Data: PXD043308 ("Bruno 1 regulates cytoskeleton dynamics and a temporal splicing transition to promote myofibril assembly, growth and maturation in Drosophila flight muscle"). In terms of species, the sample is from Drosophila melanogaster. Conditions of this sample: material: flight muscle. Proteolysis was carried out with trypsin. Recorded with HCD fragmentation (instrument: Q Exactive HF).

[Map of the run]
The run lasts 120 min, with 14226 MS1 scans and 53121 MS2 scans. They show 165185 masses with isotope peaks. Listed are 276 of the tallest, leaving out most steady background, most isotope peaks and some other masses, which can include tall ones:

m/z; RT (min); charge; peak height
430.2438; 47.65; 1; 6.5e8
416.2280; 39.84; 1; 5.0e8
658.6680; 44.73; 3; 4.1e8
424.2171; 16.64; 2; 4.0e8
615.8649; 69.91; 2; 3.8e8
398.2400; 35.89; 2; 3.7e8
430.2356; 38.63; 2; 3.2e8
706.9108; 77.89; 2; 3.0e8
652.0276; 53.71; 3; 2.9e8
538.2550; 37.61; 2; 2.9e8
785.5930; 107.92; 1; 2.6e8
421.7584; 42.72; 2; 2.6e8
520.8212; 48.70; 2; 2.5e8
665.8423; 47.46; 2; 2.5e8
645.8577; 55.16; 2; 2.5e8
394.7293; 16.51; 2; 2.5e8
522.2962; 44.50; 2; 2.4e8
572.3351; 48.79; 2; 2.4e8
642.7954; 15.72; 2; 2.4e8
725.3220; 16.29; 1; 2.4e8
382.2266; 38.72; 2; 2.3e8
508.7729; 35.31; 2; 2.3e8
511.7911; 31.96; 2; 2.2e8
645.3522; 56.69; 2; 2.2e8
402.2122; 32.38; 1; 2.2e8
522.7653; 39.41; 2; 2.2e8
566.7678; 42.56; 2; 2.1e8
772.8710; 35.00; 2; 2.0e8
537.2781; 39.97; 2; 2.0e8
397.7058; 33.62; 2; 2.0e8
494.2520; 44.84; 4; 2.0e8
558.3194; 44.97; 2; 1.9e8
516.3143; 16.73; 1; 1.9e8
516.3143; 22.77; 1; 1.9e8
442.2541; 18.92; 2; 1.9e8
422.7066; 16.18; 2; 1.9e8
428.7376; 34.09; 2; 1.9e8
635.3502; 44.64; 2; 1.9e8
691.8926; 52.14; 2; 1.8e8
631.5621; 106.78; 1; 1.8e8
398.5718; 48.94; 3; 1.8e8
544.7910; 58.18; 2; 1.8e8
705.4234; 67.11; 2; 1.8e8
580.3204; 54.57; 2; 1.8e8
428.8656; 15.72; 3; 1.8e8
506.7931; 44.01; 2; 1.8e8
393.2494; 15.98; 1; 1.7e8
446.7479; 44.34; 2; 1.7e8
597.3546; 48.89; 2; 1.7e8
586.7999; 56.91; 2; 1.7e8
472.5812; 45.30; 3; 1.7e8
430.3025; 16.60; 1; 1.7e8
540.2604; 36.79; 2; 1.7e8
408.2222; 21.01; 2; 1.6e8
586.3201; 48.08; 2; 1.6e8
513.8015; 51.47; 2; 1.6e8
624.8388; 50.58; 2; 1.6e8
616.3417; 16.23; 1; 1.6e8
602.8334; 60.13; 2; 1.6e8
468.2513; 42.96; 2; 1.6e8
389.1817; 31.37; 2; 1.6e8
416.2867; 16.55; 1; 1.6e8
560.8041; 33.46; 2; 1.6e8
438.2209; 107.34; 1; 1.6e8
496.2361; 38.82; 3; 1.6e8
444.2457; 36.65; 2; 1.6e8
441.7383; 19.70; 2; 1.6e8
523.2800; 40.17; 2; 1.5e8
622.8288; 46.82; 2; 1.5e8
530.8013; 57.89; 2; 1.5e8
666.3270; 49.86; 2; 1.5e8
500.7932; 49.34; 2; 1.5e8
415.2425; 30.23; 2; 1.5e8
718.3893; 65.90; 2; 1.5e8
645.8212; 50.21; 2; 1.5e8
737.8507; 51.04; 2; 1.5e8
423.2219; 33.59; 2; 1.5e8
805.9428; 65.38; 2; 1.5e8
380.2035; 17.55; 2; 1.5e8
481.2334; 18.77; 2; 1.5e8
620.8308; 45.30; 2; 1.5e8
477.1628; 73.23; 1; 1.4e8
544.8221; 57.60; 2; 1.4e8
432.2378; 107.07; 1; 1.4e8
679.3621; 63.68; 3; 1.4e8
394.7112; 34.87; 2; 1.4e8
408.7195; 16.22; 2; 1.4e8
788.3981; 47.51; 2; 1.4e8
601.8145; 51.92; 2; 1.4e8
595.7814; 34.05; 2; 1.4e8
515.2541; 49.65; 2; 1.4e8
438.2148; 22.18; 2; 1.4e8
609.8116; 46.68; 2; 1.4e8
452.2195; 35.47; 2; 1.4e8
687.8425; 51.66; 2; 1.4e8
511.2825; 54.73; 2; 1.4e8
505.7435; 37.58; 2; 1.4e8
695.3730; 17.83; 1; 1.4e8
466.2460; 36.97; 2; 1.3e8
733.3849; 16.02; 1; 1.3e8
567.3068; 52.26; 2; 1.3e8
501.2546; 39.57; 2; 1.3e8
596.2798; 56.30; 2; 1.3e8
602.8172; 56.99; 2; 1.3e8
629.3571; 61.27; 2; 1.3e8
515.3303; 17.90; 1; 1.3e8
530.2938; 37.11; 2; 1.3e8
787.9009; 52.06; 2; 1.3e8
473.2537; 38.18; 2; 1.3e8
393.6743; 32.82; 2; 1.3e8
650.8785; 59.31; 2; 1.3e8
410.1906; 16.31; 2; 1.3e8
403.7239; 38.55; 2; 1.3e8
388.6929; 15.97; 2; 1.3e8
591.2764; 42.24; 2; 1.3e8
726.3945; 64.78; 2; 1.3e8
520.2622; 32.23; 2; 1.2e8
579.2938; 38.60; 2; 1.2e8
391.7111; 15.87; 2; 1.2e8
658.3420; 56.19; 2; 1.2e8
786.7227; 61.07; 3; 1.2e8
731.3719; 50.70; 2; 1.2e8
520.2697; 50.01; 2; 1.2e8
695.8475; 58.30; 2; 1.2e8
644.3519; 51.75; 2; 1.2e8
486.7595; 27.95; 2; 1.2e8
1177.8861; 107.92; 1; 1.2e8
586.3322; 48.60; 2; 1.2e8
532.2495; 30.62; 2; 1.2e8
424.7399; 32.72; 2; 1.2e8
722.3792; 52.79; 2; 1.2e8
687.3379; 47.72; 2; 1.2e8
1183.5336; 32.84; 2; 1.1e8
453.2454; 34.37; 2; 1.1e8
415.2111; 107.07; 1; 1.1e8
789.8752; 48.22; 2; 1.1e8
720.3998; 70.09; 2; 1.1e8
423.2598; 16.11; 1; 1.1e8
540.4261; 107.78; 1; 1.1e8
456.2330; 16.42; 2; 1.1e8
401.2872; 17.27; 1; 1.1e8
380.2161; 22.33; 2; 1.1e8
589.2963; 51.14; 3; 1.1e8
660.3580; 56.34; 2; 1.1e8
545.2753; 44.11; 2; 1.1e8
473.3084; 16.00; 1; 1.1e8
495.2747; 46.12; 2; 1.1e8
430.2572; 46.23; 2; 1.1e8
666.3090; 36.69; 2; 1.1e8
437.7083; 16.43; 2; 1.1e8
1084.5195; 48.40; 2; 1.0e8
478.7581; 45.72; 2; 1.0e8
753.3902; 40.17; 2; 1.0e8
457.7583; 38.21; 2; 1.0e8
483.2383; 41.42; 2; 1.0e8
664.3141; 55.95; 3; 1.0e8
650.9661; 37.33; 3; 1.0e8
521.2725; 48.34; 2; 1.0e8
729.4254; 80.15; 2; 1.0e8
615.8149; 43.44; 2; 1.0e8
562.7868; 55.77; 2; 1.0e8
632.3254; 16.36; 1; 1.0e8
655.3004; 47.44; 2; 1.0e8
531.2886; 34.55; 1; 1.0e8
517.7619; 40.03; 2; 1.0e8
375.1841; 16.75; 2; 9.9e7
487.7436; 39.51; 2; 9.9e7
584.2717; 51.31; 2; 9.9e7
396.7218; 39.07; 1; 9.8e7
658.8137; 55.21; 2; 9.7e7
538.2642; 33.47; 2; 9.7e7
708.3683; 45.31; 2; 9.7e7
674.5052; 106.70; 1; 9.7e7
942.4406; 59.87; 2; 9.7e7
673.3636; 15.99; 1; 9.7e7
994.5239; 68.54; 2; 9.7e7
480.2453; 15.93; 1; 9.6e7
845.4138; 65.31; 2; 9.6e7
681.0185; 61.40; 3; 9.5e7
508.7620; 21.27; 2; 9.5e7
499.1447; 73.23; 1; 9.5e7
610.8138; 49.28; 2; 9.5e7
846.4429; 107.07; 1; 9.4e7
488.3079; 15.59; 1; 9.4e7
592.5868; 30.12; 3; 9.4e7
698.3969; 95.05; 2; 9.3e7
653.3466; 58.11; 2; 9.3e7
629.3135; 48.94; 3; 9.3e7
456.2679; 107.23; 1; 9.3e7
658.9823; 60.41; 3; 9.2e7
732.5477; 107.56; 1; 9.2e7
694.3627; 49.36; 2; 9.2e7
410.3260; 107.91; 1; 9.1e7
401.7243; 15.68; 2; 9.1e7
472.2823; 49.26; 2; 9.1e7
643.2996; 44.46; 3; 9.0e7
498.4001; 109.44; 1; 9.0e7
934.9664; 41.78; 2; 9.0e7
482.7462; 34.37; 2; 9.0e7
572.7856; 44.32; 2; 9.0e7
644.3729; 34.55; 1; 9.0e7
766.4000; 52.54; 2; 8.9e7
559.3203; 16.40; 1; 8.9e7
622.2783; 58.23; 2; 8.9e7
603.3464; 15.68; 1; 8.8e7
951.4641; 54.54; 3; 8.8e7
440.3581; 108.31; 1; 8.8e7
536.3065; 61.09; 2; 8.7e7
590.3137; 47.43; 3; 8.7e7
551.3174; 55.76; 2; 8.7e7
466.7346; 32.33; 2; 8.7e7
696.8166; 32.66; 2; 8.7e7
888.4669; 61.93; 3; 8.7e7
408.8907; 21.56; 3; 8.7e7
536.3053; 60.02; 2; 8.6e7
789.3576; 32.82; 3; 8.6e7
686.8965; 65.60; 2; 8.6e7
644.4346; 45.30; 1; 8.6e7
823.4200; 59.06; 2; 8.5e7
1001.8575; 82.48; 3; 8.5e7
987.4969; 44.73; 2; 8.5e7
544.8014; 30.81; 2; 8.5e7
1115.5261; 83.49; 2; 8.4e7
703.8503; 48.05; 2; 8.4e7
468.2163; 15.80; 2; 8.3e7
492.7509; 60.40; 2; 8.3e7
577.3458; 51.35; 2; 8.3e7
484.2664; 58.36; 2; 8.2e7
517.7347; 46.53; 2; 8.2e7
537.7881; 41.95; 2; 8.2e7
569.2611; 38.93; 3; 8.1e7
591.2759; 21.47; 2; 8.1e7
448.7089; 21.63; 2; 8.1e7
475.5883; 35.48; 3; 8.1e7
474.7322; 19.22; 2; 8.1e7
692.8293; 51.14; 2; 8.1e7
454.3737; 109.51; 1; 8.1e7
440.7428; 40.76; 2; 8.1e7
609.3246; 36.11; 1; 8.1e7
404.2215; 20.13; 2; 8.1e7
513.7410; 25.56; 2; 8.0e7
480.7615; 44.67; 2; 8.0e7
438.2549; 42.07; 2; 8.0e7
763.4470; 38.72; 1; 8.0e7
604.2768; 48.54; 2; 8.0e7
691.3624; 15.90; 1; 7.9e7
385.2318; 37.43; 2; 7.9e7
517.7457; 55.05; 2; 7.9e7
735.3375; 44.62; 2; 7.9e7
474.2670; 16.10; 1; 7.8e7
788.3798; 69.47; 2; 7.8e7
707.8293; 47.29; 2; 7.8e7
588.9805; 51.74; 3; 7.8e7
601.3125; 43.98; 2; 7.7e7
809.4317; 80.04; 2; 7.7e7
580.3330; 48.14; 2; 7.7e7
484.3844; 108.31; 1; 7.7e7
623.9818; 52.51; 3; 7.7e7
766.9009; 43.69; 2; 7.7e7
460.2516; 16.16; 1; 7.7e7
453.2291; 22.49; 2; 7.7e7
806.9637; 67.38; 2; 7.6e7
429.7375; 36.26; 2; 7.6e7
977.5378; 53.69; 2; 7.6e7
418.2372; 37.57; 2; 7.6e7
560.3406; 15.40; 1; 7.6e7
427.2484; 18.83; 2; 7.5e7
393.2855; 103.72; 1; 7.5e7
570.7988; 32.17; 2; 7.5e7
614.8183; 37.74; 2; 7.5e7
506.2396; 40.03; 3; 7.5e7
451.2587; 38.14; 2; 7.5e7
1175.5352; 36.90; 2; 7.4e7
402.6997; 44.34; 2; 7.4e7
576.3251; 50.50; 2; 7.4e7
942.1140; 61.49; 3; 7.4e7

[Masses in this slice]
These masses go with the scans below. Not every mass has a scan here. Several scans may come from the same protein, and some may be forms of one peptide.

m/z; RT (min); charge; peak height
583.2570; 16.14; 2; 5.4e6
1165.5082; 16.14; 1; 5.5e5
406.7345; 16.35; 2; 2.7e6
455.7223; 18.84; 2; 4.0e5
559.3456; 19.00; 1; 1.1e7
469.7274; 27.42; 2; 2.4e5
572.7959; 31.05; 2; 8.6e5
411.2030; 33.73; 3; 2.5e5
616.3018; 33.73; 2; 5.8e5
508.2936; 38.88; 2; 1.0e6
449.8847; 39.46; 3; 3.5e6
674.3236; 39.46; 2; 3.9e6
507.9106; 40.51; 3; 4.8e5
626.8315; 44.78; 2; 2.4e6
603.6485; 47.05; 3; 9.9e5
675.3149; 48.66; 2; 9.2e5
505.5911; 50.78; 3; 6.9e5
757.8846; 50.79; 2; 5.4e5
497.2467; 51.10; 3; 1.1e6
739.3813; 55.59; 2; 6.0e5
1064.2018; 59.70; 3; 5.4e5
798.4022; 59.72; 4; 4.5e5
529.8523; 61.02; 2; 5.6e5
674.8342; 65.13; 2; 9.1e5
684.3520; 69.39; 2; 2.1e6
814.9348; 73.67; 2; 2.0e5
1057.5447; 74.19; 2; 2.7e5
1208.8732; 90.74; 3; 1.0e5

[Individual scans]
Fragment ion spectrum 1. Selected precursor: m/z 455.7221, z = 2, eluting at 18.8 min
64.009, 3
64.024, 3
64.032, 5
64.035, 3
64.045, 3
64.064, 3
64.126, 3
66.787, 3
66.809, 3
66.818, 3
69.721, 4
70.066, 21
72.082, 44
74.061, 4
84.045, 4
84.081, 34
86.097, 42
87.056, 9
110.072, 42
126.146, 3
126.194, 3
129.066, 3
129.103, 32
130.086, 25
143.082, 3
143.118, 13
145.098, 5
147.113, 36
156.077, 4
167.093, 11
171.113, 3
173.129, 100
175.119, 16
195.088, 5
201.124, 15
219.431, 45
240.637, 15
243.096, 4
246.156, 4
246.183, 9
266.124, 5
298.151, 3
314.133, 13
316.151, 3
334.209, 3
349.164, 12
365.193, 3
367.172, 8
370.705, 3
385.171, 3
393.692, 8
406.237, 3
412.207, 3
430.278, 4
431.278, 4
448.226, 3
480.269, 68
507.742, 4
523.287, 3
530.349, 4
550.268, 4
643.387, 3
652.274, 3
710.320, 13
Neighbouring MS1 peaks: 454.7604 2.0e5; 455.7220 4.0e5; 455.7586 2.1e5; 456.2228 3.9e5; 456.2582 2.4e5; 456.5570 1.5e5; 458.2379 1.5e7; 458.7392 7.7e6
Peptide: SLDDPHAR
Est. probability: 99%
Ion assignments: immonium P 70.066, immonium L/I 86.097, immonium H 110.072, a2 173.129, y1 175.119, b2 201.124, y4++ 240.637, y2 246.156, y5++ 298.151, b3 316.151, y7++ 412.207, y4 480.269, y6 710.320

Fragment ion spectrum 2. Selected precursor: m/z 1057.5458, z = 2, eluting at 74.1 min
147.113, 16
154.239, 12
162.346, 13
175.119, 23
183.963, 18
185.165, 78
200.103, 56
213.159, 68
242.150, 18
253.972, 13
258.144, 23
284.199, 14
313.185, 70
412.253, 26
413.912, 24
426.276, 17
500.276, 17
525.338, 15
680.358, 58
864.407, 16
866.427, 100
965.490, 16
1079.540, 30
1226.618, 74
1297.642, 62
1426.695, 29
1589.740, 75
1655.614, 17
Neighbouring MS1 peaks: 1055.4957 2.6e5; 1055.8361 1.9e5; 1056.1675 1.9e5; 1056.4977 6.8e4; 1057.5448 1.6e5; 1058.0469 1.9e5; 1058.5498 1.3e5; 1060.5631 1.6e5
Peptide: VIAQLYEAFNVGEYQLEK
Est. probability: 99%
Ion assignments: y1 147.113, a2 185.165, internal AQ 200.103, b2 213.159, internal QL 242.150, y2-H2O 258.144, b3 284.199, internal IAQ 313.185, b4 412.253, y4-NH3 500.276, b5 525.338, y5 680.358, y7 866.427, y8 965.490, y9 1079.540, y10 1226.618, y11 1297.642, y12 1426.695, y13 1589.740

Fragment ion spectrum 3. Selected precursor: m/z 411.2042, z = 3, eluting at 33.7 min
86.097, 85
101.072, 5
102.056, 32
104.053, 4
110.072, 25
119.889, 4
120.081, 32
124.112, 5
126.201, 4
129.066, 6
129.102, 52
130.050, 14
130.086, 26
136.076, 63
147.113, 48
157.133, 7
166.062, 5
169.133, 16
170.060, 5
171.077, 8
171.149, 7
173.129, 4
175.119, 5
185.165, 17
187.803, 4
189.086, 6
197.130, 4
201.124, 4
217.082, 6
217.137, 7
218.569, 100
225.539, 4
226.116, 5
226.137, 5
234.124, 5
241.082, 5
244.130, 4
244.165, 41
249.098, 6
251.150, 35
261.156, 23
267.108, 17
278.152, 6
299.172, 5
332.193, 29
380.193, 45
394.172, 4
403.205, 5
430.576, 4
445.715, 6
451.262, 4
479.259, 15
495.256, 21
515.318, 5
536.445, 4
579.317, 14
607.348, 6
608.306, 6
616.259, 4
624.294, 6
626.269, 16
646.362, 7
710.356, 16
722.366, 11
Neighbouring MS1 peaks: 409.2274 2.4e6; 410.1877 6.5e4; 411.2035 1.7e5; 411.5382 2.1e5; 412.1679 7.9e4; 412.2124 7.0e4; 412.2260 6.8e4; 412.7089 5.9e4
Peptide: LHEVEEYANK
Est. probability: 99%
Ion assignments: immonium L/I 86.097, immonium E 102.056, immonium H 110.072, y1-H2O 129.102, y1-NH3 130.086, immonium Y 136.076, y1 147.113, y2-NH3 244.130, internal HE-H2O 249.098, b2 251.150, y2 261.156, internal HE 267.108, y3 332.193, b3 380.193, b4 479.259, y4 495.256, b5 608.306, y5 624.294

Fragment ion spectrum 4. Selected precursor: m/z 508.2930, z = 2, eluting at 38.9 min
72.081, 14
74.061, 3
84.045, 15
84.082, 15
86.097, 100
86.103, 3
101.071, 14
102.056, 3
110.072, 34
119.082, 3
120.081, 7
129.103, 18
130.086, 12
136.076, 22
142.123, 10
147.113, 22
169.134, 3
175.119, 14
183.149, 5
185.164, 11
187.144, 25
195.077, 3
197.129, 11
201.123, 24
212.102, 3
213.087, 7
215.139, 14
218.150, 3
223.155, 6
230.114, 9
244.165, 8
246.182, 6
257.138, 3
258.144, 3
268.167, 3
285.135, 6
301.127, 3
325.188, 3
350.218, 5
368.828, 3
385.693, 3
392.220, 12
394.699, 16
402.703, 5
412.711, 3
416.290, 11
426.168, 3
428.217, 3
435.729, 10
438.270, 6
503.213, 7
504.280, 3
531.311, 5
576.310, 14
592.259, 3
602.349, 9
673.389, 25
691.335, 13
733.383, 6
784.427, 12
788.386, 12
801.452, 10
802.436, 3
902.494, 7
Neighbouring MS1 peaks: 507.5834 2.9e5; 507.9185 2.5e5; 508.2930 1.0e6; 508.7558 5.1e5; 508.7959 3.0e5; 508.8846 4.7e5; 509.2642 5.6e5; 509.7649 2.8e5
Peptide: ITQAADGLVK
Est. probability: 99%
Ion assignments: immonium V 72.081, immonium T 74.061, immonium Q-NH3 84.045, immonium K-NH3 84.082, immonium L/I 86.097, immonium Q 101.071, y1-H2O 129.103, y1-NH3 130.086, y1 147.113, a2 187.144, b2-H2O 197.129, internal TQ-H2O 212.102, b2 215.139, internal TQ 230.114, y2 246.182, b3-H2O 325.188, y8-H2O++ 392.220, y4 416.290, y5 531.311, y6 602.349, y7 673.389, y8-NH3 784.427, y8 801.452, y9 902.494

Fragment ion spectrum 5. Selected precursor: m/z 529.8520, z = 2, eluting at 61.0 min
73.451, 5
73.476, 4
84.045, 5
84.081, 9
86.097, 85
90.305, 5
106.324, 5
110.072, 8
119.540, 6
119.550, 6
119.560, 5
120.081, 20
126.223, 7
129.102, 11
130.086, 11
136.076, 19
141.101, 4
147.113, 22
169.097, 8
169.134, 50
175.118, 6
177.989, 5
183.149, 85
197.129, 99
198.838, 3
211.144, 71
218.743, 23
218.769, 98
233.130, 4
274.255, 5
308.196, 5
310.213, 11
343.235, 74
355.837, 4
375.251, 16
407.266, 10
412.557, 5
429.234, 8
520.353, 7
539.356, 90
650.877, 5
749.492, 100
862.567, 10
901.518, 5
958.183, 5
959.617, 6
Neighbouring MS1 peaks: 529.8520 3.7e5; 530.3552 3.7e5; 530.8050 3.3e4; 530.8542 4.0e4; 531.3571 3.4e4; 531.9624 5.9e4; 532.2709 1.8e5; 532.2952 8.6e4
Peptide: VPLPIPVPVK
Est. probability: 99%
Ion assignments: immonium K-NH3 84.081, immonium L/I 86.097, y1-H2O 129.102, y1-NH3 130.086, y1 147.113, a2 169.134, internal PL-CO 183.149, b2 197.129, internal PL 211.144, internal PLP 308.196, b3 310.213, y3 343.235, y7++ 375.251, b4 407.266, b5 520.353, y5 539.356, y7 749.492, y8 862.567

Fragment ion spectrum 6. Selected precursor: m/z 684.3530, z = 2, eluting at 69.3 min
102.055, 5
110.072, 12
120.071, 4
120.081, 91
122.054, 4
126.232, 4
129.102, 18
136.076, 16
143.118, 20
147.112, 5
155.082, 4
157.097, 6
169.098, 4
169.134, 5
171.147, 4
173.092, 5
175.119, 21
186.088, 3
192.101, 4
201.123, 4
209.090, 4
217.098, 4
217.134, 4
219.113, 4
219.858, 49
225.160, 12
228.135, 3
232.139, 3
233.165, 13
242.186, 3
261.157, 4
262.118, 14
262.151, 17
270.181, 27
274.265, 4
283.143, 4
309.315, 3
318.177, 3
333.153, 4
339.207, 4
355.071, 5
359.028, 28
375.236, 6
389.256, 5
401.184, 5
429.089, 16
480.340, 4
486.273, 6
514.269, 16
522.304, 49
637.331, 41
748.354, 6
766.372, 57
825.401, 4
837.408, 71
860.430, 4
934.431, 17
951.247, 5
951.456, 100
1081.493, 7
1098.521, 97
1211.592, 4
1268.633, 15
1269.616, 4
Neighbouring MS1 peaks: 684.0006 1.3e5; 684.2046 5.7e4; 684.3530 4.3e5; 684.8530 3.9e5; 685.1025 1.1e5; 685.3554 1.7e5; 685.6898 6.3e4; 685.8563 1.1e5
Peptide: VGIFNAEDFLSR
Est. probability: 99%
Ion assignments: immonium E 102.055, immonium F 120.081, a2 129.102, b2 157.097, y1 175.119, internal NA 186.088, internal LS 201.123, a3 242.186, internal FN 262.118, y2 262.151, b3 270.181, internal FNA 333.153, y3 375.236, b5-NH3 514.269, y4 522.304, y5 637.331, y6 766.372, y7 837.408, y8-NH3 934.431, y8 951.456, y9-NH3 1081.493, y9 1098.521, y11 1268.633

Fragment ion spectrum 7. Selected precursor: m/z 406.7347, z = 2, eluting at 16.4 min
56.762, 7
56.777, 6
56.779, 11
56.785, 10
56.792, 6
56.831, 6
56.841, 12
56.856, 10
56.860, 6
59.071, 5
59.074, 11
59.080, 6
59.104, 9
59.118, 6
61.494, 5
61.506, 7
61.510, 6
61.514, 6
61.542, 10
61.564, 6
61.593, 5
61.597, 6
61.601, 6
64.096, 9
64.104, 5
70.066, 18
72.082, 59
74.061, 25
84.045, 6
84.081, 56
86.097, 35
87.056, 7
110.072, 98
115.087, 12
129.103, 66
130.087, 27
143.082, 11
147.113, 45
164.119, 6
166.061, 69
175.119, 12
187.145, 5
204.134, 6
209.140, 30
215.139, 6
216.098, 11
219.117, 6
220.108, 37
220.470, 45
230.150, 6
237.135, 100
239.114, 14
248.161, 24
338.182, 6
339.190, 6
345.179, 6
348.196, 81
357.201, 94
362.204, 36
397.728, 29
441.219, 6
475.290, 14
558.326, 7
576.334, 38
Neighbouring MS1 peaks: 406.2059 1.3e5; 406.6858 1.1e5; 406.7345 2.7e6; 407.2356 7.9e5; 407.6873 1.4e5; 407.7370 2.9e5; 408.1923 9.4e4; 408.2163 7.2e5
Peptide: VHTINTK
Est. probability: 99%
Ion assignments: immonium V 72.082, immonium T 74.061, immonium K-NH3 84.081, immonium L/I 86.097, immonium N 87.056, immonium H 110.072, y1-H2O 129.103, y1-NH3 130.087, y1 147.113, internal TI-CO 187.145, a2 209.140, internal TI 215.139, internal NT 216.098, y2-H2O 230.150, b2 237.135, internal HT 239.114, y2 248.161, b3 338.182, y3-NH3 345.179, y6-H2O++ 348.196, y6++ 357.201, y3 362.204, prec-H2O++ 397.728, y4 475.290, y5-H2O 558.326, y5 576.334

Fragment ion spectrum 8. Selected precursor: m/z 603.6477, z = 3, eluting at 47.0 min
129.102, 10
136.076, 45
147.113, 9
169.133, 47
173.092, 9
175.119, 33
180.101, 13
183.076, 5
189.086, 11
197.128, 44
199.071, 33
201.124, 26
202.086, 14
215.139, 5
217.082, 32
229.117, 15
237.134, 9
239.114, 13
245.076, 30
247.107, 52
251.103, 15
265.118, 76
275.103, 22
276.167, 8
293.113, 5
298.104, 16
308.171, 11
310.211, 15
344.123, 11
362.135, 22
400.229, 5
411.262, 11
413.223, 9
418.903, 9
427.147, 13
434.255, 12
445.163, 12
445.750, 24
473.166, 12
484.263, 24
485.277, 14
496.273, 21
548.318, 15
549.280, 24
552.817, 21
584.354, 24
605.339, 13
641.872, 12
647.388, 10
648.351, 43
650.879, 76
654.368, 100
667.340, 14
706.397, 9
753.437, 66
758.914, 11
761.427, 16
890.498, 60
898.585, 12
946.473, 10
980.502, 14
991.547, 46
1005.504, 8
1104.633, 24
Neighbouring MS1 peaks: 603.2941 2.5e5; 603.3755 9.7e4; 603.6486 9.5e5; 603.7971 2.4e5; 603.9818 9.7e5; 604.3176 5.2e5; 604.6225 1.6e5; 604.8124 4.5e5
Peptide: EYSEPVLTHVGIAHTR
Est. probability: 99%
Ion assignments: immonium Y 136.076, internal PV-CO 169.133, y1 175.119, internal SE-CO 189.086, internal PV 197.128, internal SE-H2O 199.071, internal LT 215.139, internal SE 217.082, internal HV 237.134, internal TH 239.114, internal YS 251.103, a2 265.118, b2-H2O 275.103, y2 276.167, b2 293.113, internal PVL 310.211, b3-H2O 362.135, internal PVLT 411.262, y3 413.223, y8++ 445.750, y4 484.263, y9++ 496.273, internal PVLTH 548.318, y10++ 552.817, y12-H2O++ 641.872, internal PVLTHV 647.388, y12++ 650.879, y6 654.368, y13-H2O++ 706.397, y7 753.437, y14++ 758.914, y8 890.498, y9 991.547, y10 1104.633

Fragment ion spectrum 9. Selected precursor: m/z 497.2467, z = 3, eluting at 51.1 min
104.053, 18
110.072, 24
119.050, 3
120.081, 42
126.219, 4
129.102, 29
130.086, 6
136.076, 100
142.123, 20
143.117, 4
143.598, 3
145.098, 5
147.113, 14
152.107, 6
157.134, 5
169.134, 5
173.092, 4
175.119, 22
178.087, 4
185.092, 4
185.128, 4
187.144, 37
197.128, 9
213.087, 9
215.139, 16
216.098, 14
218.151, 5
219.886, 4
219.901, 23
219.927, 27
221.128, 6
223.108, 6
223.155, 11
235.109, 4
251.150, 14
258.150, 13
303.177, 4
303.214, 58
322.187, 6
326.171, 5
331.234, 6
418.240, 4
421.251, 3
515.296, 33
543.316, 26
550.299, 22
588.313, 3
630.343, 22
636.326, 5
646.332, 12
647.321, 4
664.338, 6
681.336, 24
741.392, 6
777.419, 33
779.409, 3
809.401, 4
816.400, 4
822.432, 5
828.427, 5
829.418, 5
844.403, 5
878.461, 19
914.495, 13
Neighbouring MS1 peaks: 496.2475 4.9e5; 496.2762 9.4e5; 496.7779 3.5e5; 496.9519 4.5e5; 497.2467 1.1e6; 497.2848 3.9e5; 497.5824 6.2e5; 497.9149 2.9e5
Peptide: HLALDMYMPDKR
Est. probability: 99%
Ion assignments: immonium M 104.053, immonium H 110.072, immonium Y 136.076, y2-NH3++ 143.598, internal LA-CO 157.134, y1 175.119, internal PD-CO 185.092, internal LA 185.128, internal PD 213.087, a2 223.155, b2 251.150, y4++ 258.150, y2 303.214, b3 322.187, y3 418.240, y4 515.296, b5 550.299, y5 646.332, b6 681.336, y6 809.401, b7 844.403

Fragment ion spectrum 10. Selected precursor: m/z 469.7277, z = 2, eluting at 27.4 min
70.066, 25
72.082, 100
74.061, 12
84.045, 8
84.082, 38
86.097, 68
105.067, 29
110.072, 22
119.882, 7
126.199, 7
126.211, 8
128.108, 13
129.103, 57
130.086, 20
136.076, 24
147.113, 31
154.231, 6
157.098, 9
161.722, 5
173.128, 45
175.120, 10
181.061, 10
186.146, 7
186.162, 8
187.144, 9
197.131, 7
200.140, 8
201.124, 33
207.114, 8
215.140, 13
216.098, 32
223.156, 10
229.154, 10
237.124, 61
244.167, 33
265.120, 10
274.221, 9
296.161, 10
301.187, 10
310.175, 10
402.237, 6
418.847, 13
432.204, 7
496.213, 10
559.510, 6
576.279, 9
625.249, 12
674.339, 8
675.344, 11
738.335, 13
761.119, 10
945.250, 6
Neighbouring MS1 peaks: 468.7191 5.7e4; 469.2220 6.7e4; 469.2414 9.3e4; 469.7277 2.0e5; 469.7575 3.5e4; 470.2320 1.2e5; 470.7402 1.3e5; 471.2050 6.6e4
Peptide: VTLESM(ox)DK
Est. probability: 98%
Ion assignments: immonium V 72.082, immonium T 74.061, immonium E-H2O 84.045, immonium K-NH3 84.082, immonium L/I 86.097, y1-H2O 129.103, y1-NH3 130.086, y1 147.113, a2 173.128, b2 201.124, y4 496.213, y5 625.249, y6-CH4SO 674.339, y6 738.335

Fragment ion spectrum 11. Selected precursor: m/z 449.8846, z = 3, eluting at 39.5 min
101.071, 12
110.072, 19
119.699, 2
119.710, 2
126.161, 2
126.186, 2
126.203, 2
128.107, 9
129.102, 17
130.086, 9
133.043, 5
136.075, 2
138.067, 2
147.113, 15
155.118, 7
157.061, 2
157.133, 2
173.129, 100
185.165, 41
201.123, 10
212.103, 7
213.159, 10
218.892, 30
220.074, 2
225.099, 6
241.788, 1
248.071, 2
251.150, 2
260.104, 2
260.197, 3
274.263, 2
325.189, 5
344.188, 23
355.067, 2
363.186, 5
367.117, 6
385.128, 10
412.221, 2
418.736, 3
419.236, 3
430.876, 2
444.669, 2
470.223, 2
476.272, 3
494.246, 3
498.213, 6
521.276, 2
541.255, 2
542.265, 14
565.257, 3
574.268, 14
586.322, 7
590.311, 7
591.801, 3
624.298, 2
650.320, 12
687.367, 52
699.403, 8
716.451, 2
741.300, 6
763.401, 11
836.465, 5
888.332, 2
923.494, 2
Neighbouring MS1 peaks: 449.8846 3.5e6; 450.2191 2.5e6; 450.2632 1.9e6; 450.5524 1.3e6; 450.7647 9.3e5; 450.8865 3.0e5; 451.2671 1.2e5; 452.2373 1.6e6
Peptide: TVC(cam)SHIENM(ox)IK
Est. probability: 99%
Ion assignments: immonium H 110.072, y1-H2O 129.102, y1-NH3 130.086, immonium C(cam) 133.043, y1 147.113, a2 173.129, b2 201.123, y2 260.197, internal C(cam)SH-H2O 367.117, internal C(cam)SH 385.128, y8++ 494.246, internal C(cam)SHI 498.213, y4 521.276, y9-CH4SO++ 542.265, y9-H2O++ 565.257, y9++ 574.268, y5-CH4SO 586.322, y5 650.320, y6-CH4SO 699.403, y6 763.401, y7-CH4SO 836.465, y8-CH4SO 923.494

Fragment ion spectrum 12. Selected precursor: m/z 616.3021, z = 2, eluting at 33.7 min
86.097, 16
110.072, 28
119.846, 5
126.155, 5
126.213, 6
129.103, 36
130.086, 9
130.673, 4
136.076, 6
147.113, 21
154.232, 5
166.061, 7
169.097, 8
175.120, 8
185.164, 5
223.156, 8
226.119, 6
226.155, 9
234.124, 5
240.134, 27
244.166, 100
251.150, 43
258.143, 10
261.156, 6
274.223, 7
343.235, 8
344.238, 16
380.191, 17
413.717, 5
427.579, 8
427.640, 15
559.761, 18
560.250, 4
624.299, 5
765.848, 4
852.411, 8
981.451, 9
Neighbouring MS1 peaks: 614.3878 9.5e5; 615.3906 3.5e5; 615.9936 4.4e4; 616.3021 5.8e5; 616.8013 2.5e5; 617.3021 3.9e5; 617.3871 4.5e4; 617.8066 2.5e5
Same neutral mass as scan 3, at another charge and at about the same time. Recurring here: that scan's b2, b3, y1, y2 and y5.
Peptide: LHEVEEYANK
Est. probability: 99%
Ion assignments: immonium L/I 86.097, immonium H 110.072, y1-H2O 129.103, y1-NH3 130.086, immonium Y 136.076, y1 147.113, a2 223.156, b2 251.150, y2 261.156, b3 380.191, y9++ 559.761, y5 624.299, y7 852.411, y8 981.451

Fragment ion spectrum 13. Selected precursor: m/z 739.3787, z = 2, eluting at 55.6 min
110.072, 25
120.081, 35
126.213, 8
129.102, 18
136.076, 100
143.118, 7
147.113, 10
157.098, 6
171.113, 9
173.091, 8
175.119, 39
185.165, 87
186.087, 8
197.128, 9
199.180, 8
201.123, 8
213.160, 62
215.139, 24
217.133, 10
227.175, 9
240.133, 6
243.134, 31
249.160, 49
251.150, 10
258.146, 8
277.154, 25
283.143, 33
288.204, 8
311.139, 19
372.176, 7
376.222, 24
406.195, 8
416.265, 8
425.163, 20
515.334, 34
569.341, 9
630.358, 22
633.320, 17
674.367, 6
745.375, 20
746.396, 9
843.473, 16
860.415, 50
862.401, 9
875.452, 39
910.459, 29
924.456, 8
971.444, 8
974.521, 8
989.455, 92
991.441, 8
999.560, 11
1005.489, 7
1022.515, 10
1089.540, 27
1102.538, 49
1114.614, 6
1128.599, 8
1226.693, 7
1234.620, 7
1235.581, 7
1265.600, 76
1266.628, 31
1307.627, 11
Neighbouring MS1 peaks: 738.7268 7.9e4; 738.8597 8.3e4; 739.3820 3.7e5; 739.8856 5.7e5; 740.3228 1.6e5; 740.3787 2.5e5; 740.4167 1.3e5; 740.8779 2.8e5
Peptide: VIYLEDDDVAAVR
Est. probability: 99%
Ion assignments: immonium Y 136.076, internal VA-CO 143.118, internal VA 171.113, y1 175.119, a2 185.165, b2 213.160, internal LE-CO 215.139, internal LE 243.134, internal IY-CO 249.160, internal IY 277.154, b3 376.222, internal YLE 406.195, y4 416.265, y5 515.334, y6 630.358, y8 860.415, y9-H2O 971.444, y9 989.455, y10 1102.538, y11 1265.600

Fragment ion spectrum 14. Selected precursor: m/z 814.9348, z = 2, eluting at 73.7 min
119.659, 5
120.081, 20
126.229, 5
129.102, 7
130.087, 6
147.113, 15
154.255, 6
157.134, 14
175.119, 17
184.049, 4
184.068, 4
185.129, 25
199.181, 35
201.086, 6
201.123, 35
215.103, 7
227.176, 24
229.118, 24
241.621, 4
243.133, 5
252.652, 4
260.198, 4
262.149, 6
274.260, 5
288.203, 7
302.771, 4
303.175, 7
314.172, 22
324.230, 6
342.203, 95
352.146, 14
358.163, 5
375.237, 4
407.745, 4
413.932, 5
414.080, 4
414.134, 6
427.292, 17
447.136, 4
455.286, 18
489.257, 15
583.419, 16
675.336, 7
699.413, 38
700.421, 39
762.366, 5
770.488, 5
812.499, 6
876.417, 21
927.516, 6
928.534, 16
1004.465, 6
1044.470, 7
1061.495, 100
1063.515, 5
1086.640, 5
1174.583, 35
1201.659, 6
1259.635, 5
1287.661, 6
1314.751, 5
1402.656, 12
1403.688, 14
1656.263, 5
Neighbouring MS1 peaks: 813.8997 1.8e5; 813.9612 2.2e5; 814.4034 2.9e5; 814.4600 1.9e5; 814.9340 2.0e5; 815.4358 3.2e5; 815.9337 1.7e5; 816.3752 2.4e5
Peptide: LLDLIGQNSWWGAR
Est. probability: 99%
Ion assignments: y1 175.119, a2 199.181, internal LD-CO 201.123, b2 227.176, internal LD 229.118, y3 303.175, b3 342.203, a4 427.292, b4 455.286, y4 489.257, y5 675.336, y6 762.366, y7 876.417, y8 1004.465, y9-NH3 1044.470, y9 1061.495, y10 1174.583, y11 1287.661

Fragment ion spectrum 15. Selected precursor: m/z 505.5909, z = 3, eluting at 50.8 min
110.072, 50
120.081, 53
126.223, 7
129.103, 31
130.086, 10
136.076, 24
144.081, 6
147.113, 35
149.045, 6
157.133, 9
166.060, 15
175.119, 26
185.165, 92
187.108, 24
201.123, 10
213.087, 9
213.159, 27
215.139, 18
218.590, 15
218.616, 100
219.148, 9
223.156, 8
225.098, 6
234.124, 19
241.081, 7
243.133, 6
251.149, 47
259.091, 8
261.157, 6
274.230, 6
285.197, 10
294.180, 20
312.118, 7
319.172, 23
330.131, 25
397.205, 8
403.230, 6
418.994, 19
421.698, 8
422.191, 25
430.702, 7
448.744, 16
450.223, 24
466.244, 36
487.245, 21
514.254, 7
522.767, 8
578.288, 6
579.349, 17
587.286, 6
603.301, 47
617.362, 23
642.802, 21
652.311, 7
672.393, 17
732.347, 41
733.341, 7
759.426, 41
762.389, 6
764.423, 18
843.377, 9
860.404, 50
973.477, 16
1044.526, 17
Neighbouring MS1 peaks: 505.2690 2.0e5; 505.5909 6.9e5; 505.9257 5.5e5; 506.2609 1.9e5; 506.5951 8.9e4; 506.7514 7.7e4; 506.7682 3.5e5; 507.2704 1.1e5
Peptide: VLEEAIQEHFSGR
Est. probability: 99%
Ion assignments: immonium H 110.072, immonium F 120.081, y1 175.119, a2 185.165, b2 213.159, internal LE-CO 215.139, internal EE-H2O 241.081, internal LE 243.133, internal EE 259.091, internal EEA-H2O 312.118, y3 319.172, internal EEA 330.131, y7-H2O++ 421.698, y7-NH3++ 422.191, y7++ 430.702, y4 466.244, y8++ 487.245, y9-NH3++ 514.254, y9++ 522.767, y10-H2O++ 578.288, y10++ 587.286, y5 603.301, y11-H2O++ 642.802, y6 732.347, y7-NH3 843.377, y7 860.404, y8 973.477, y9 1044.526

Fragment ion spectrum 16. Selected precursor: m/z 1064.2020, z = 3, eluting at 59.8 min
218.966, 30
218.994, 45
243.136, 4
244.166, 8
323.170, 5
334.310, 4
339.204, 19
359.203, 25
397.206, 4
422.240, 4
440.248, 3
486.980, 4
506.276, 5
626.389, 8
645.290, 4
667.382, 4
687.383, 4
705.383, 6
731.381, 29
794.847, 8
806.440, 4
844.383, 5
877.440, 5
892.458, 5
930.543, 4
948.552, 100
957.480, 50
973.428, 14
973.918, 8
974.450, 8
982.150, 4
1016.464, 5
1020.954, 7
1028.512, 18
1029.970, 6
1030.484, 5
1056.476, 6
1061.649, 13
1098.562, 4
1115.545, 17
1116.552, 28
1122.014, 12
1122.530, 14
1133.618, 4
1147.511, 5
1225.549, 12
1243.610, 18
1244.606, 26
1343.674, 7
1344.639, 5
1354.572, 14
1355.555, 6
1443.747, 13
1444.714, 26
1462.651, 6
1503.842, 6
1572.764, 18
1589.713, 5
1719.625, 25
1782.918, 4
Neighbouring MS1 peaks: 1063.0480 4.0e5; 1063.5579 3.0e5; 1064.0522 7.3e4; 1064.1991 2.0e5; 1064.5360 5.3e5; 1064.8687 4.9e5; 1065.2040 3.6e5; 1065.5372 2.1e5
Peptide: EVQC(cam)QHSGALDEPHVEELALPGPAPLATPK
Est. probability: 90%
Ion assignments: y2 244.166, internal PGPA 323.170, internal ALPG 339.204, y6 626.389, b14++ 794.847, b15++ 844.383, y10-H2O 930.543, y10 948.552, b17++ 973.428, b18-H2O++ 1020.954, b18++ 1029.970, b19-H2O++ 1056.476, y11 1061.649, b20++ 1122.014, b11 1225.549, b12 1354.572, y15 1503.842

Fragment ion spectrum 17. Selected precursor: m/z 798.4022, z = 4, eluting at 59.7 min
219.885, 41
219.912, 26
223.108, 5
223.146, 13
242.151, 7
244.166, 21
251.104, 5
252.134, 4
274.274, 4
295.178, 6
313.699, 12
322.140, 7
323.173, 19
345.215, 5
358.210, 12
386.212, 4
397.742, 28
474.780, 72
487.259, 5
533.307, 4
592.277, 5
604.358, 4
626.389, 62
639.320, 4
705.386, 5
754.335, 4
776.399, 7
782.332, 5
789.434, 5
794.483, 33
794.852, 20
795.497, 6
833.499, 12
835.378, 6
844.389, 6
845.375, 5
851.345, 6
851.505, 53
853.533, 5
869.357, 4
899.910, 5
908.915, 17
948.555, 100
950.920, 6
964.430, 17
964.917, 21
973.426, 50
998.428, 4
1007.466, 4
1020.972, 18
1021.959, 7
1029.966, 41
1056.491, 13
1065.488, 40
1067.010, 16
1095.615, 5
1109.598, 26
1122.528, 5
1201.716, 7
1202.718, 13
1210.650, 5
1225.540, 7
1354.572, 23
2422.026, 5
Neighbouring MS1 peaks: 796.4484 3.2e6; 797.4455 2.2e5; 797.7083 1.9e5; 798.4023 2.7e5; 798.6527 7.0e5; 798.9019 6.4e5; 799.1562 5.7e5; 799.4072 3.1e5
Same neutral mass as scan 16, in a different charge state and at about the same time. Recurring here: that scan's b12, b14++, b15++, b17++, b18++, y2, y6 and y10.
Peptide: EVQC(cam)QHSGALDEPHVEELALPGPAPLATPK
Est. probability: 99%
Ion assignments: internal GAL 242.151, y2 244.166, internal PGP 252.134, y6++ 313.699, internal PGPA 323.173, y3 345.215, y8++ 397.742, y10++ 474.780, internal PGPAPL 533.307, internal PHVEE 592.277, y6 626.389, a6 754.335, b6 782.332, y8 794.483, b14++ 794.852, y9-H2O 833.499, b15-H2O++ 835.378, b15++ 844.389, b7-H2O 851.345, y9 851.505, b7 869.357, b16-H2O++ 899.910, b16++ 908.915, y10 948.555, b17-H2O++ 964.430, b17-NH3++ 964.917, b17++ 973.426, b18-H2O++ 1020.972, b18++ 1029.966, b19-H2O++ 1056.491, b19++ 1065.488, b11 1225.540, b12 1354.572

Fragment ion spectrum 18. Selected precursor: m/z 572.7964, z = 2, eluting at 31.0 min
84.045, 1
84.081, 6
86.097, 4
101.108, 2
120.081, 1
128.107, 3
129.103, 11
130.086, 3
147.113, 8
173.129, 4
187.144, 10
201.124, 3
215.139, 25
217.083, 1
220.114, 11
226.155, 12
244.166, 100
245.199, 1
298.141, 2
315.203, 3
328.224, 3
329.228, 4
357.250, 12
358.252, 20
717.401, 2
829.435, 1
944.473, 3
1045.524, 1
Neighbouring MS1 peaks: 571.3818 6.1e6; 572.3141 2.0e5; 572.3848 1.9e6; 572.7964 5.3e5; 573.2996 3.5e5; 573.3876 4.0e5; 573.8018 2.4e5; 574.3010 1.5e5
Peptide: VTDAQDTVAPK
Est. probability: 99%
Ion assignments: immonium Q-NH3 84.045, immonium K-NH3 84.081, immonium K 101.108, y1-H2O 129.103, y1-NH3 130.086, y1 147.113, a2 173.129, b2 201.124, internal TD 217.083, y2-H2O 226.155, y2 244.166, b3-H2O 298.141, y3 315.203, y8 829.435, y9 944.473, y10 1045.524

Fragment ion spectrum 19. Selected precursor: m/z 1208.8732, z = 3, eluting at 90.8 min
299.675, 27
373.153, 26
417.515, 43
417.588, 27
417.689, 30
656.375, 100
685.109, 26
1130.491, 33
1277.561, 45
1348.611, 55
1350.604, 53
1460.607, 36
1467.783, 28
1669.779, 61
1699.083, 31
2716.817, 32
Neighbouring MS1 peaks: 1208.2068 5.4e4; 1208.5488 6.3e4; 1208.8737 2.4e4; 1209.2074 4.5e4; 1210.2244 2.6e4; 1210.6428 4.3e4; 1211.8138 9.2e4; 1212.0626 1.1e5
Peptide: EWGNC(cam)C(cam)EPEEVSTLQTLLQAFDDEDPELAAR with an M+2 precursor
Est. probability: 55%
Ion assignments: b3 373.153, y6 656.375, y10 1130.491, y11 1277.561, y12 1348.611

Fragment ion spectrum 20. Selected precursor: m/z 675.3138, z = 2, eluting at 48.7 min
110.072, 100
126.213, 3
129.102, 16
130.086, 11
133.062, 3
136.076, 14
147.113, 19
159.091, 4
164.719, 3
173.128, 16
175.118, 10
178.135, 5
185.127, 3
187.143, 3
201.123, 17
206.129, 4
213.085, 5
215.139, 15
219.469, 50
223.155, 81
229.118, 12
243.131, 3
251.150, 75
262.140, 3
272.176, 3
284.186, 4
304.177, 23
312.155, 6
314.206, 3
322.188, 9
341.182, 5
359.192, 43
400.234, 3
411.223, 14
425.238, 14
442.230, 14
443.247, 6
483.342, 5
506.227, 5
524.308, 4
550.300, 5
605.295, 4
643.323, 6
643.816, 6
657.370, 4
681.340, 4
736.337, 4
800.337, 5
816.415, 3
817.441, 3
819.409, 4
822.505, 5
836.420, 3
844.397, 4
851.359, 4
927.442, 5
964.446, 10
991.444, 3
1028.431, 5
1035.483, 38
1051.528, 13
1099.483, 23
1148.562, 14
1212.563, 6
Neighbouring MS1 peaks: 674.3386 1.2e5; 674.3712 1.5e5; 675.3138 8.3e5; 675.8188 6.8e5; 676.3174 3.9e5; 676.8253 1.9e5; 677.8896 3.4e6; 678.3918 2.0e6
Relative to scan 9, this peptide measures about 140.11 Da lighter. The peaks in common include scan 9's b2, b3, b5, b6 and b7. Moved by the same mass: that scan's y5 to 506.227 (y4 here).
Peptide: HLALDMYM(ox)PDK
Est. probability: 99%
Ion assignments: immonium H 110.072, y1-H2O 129.102, y1-NH3 130.086, immonium Y 136.076, y1 147.113, internal LA 185.127, internal LD-CO 201.123, internal PD 213.085, a2 223.155, internal LD 229.118, b2 251.150, y2 262.140, b3-H2O 304.177, b3 322.188, y3-H2O 341.182, y3 359.192, y4-CH4SO 442.230, y4 506.227, b5 550.300, y5-CH4SO 605.295, b6 681.340, y6-CH4SO 736.337, y6 800.337, b7 844.397, y7-CH4SO 851.359, b8-CH4SO 927.442, y8-CH4SO 964.446, b8 991.444, y8 1028.431, y9-CH4SO 1035.483, y9 1099.483, y10-CH4SO 1148.562, y10 1212.563

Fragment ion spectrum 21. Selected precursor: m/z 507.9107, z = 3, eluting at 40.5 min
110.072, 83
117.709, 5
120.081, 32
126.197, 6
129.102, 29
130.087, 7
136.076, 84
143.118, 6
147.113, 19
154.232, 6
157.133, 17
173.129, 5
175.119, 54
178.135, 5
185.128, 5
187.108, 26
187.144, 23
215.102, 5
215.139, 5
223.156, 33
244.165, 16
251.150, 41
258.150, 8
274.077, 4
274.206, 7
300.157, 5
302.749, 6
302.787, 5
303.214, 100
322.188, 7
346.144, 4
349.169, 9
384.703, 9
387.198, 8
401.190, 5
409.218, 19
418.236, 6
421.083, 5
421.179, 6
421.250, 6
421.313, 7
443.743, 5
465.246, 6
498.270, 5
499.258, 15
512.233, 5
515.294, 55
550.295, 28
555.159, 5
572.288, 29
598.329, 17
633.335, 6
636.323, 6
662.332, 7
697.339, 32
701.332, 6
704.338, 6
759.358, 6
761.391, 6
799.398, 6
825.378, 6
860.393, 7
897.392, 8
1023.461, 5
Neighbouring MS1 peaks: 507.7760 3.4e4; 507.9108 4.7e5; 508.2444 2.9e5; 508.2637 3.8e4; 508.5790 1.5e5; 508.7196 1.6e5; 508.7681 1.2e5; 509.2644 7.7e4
Relative to scan 9, this peptide measures about 31.99 Da heavier. Shared peaks include that scan's b2, b3, b5, y1, y2, y3, y4 and y4++.
Peptide: HLALDM(ox)YM(ox)PDKR
Est. probability: 99%
Ion assignments: immonium H 110.072, immonium Y 136.076, internal LA-CO 157.133, y1 175.119, internal LA 185.128, a2 223.156, b2 251.150, y4++ 258.150, internal ALD 300.157, y2 303.214, b3 322.188, b6++ 349.169, y3 418.236, y4-NH3 498.270, y4 515.294, b5 550.295, y5-CH4SO 598.329, b6-CH4SO 633.335, y5 662.332, b6 697.339, y6-CH4SO 761.391, y6 825.378, b7 860.393, y8-CH4SO 1023.461

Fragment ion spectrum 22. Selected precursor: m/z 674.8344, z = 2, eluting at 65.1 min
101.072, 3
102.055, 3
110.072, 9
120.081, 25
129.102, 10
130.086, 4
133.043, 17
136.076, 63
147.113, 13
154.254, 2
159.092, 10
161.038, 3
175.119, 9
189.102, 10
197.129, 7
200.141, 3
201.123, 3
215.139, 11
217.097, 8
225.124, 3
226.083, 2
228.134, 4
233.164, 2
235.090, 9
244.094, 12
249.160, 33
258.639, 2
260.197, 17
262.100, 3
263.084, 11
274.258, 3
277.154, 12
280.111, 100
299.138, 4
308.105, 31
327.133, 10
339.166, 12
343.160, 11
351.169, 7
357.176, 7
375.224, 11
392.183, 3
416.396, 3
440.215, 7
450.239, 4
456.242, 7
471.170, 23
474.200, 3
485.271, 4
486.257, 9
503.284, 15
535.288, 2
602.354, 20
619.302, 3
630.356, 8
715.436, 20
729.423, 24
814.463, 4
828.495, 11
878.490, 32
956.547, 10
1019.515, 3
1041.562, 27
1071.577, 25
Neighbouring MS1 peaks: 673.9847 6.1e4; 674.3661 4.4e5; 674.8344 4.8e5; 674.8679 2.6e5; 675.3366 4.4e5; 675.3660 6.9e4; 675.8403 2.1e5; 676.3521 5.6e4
Peptide: C(cam)FYYLVQDLK
Est. probability: 99%
Ion assignments: immonium Q 101.072, immonium F 120.081, y1-H2O 129.102, y1-NH3 130.086, a1 133.043, immonium Y 136.076, y1 147.113, internal VQ-CO 200.141, internal VQ 228.134, internal QD 244.094, internal YL-CO 249.160, y2 260.197, internal YL 277.154, a2 280.111, internal YY-CO 299.138, b2 308.105, internal YY 327.133, internal VQD 343.160, internal QDL 357.176, y3 375.224, internal LVQD 456.242, b3 471.170, internal FYY 474.200, y4-H2O 485.271, y4-NH3 486.257, y4 503.284, y5 602.354, y6 715.436, y8 1041.562

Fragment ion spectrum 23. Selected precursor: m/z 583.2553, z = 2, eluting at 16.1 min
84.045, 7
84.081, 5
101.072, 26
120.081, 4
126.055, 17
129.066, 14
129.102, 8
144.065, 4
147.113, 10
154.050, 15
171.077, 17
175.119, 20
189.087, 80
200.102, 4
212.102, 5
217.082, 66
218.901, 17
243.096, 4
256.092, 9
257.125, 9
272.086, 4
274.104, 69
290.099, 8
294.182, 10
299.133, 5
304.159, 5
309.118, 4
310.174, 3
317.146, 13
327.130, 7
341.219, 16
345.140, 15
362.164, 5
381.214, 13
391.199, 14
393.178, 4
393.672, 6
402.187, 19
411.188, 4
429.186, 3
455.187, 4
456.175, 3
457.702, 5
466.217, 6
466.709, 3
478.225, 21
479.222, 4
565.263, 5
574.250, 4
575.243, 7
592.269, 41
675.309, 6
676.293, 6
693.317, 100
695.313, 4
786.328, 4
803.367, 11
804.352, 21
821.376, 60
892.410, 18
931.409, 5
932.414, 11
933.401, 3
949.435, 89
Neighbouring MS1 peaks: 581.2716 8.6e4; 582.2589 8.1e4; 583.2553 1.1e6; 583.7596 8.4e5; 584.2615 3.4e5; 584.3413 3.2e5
Peptide: SEGAQTNSSER
Est. probability: 99%
Ion assignments: immonium E-H2O 84.045, immonium Q 101.072, internal GA 129.066, y1 175.119, a2 189.087, internal AQ 200.102, b2 217.082, b3-H2O 256.092, internal GAQ 257.125, b3 274.104, y2 304.159, a4 317.146, b4-H2O 327.130, b4 345.140, y7-H2O++ 402.187, y7++ 411.188, b5-H2O 455.187, b5-NH3 456.175, y9-H2O++ 466.217, y9-NH3++ 466.709, y4 478.225, b6 574.250, y5-NH3 575.243, y5 592.269, y6-H2O 675.309, y6-NH3 676.293, y6 693.317, y7-H2O 803.367, y7-NH3 804.352, y7 821.376, y8 892.410, y9-NH3 932.414, y9 949.435

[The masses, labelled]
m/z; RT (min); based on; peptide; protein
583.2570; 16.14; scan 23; SEGAQTNSSER; Kr-h2
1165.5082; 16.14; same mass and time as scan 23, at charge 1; SEGAQTNSSER; Kr-h2
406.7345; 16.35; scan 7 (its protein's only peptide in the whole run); VHTINTK; Syx13 (rests on one peptide)
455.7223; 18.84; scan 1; SLDDPHAR; Gfat1
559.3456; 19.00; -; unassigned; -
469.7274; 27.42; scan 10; VTLESM(ox)DK; MCU
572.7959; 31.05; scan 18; VTDAQDTVAPK; fest
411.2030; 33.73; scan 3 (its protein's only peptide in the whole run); LHEVEEYANK; gammaSnap1 (rests on one peptide)
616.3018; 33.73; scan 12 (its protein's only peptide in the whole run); LHEVEEYANK; gammaSnap1 (rests on one peptide)
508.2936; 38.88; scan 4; ITQAADGLVK; fest
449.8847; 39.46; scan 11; TVC(cam)SHIENM(ox)IK; RpL9
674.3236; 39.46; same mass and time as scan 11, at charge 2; TVC(cam)SHIENM(ox)IK; RpL9
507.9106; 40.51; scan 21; HLALDM(ox)YM(ox)PDKR; RpL9
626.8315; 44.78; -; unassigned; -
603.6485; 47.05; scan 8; EYSEPVLTHVGIAHTR; Gfat1
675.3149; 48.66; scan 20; HLALDMYM(ox)PDK; RpL9
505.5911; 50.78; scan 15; VLEEAIQEHFSGR; Gfat1
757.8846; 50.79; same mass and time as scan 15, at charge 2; VLEEAIQEHFSGR; Gfat1
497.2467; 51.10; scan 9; HLALDMYMPDKR; RpL9
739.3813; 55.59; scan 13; VIYLEDDDVAAVR; Gfat1
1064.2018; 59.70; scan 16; EVQC(cam)QHSGALDEPHVEELALPGPAPLATPK; fest
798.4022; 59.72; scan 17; EVQC(cam)QHSGALDEPHVEELALPGPAPLATPK; fest
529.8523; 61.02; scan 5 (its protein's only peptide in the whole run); VPLPIPVPVK; IP17783p (A2VEK4) (rests on one peptide)
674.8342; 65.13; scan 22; C(cam)FYYLVQDLK; mago
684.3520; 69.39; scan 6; VGIFNAEDFLSR; fest
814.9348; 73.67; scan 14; LLDLIGQNSWWGAR; Kr-h2
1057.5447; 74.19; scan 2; VIAQLYEAFNVGEYQLEK; MCU
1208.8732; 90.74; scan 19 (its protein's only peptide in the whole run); EWGNC(cam)C(cam)EPEEVSTLQTLLQAFDDEDPELAAR with an M+2 precursor (uncertain); gammaSnap1, if the peptide is right (rests on one peptide)

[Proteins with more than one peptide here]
- Scans 1, 8, 13 and 15: 4 peptides of glutamine--fructose-6-phosphate transaminase (isomerizing) (Gfat1, Q9Y093). These scans cover residues 61-89, 286-298 and 310-317 of its 694 residues.
- Scans 2 and 10: 2 peptides of Calcium uniporter protein, mitochondrial (MCU, Q8IQ70). These scans cover residues 167-174 and 181-198 of its 366 residues.
- Scans 4, 6, 16, 17 and 18: 4 peptides of FI19908p1 (fest, A1ZBJ8). These scans cover residues 2-12, 18-47, 51-62 and 430-439 of its 513 residues.
- Scans 9, 11, 20 and 21: 3 peptides of Large ribosomal subunit protein uL6 (RpL9, P50882). These scans cover residues 40-51 and 70-80 of its 190 residues.
- Scans 14 and 23: 2 peptides of Krueppel homolog 2 (Kr-h2, Q9V447). These scans cover residues 11-21 and 155-168 of its 276 residues.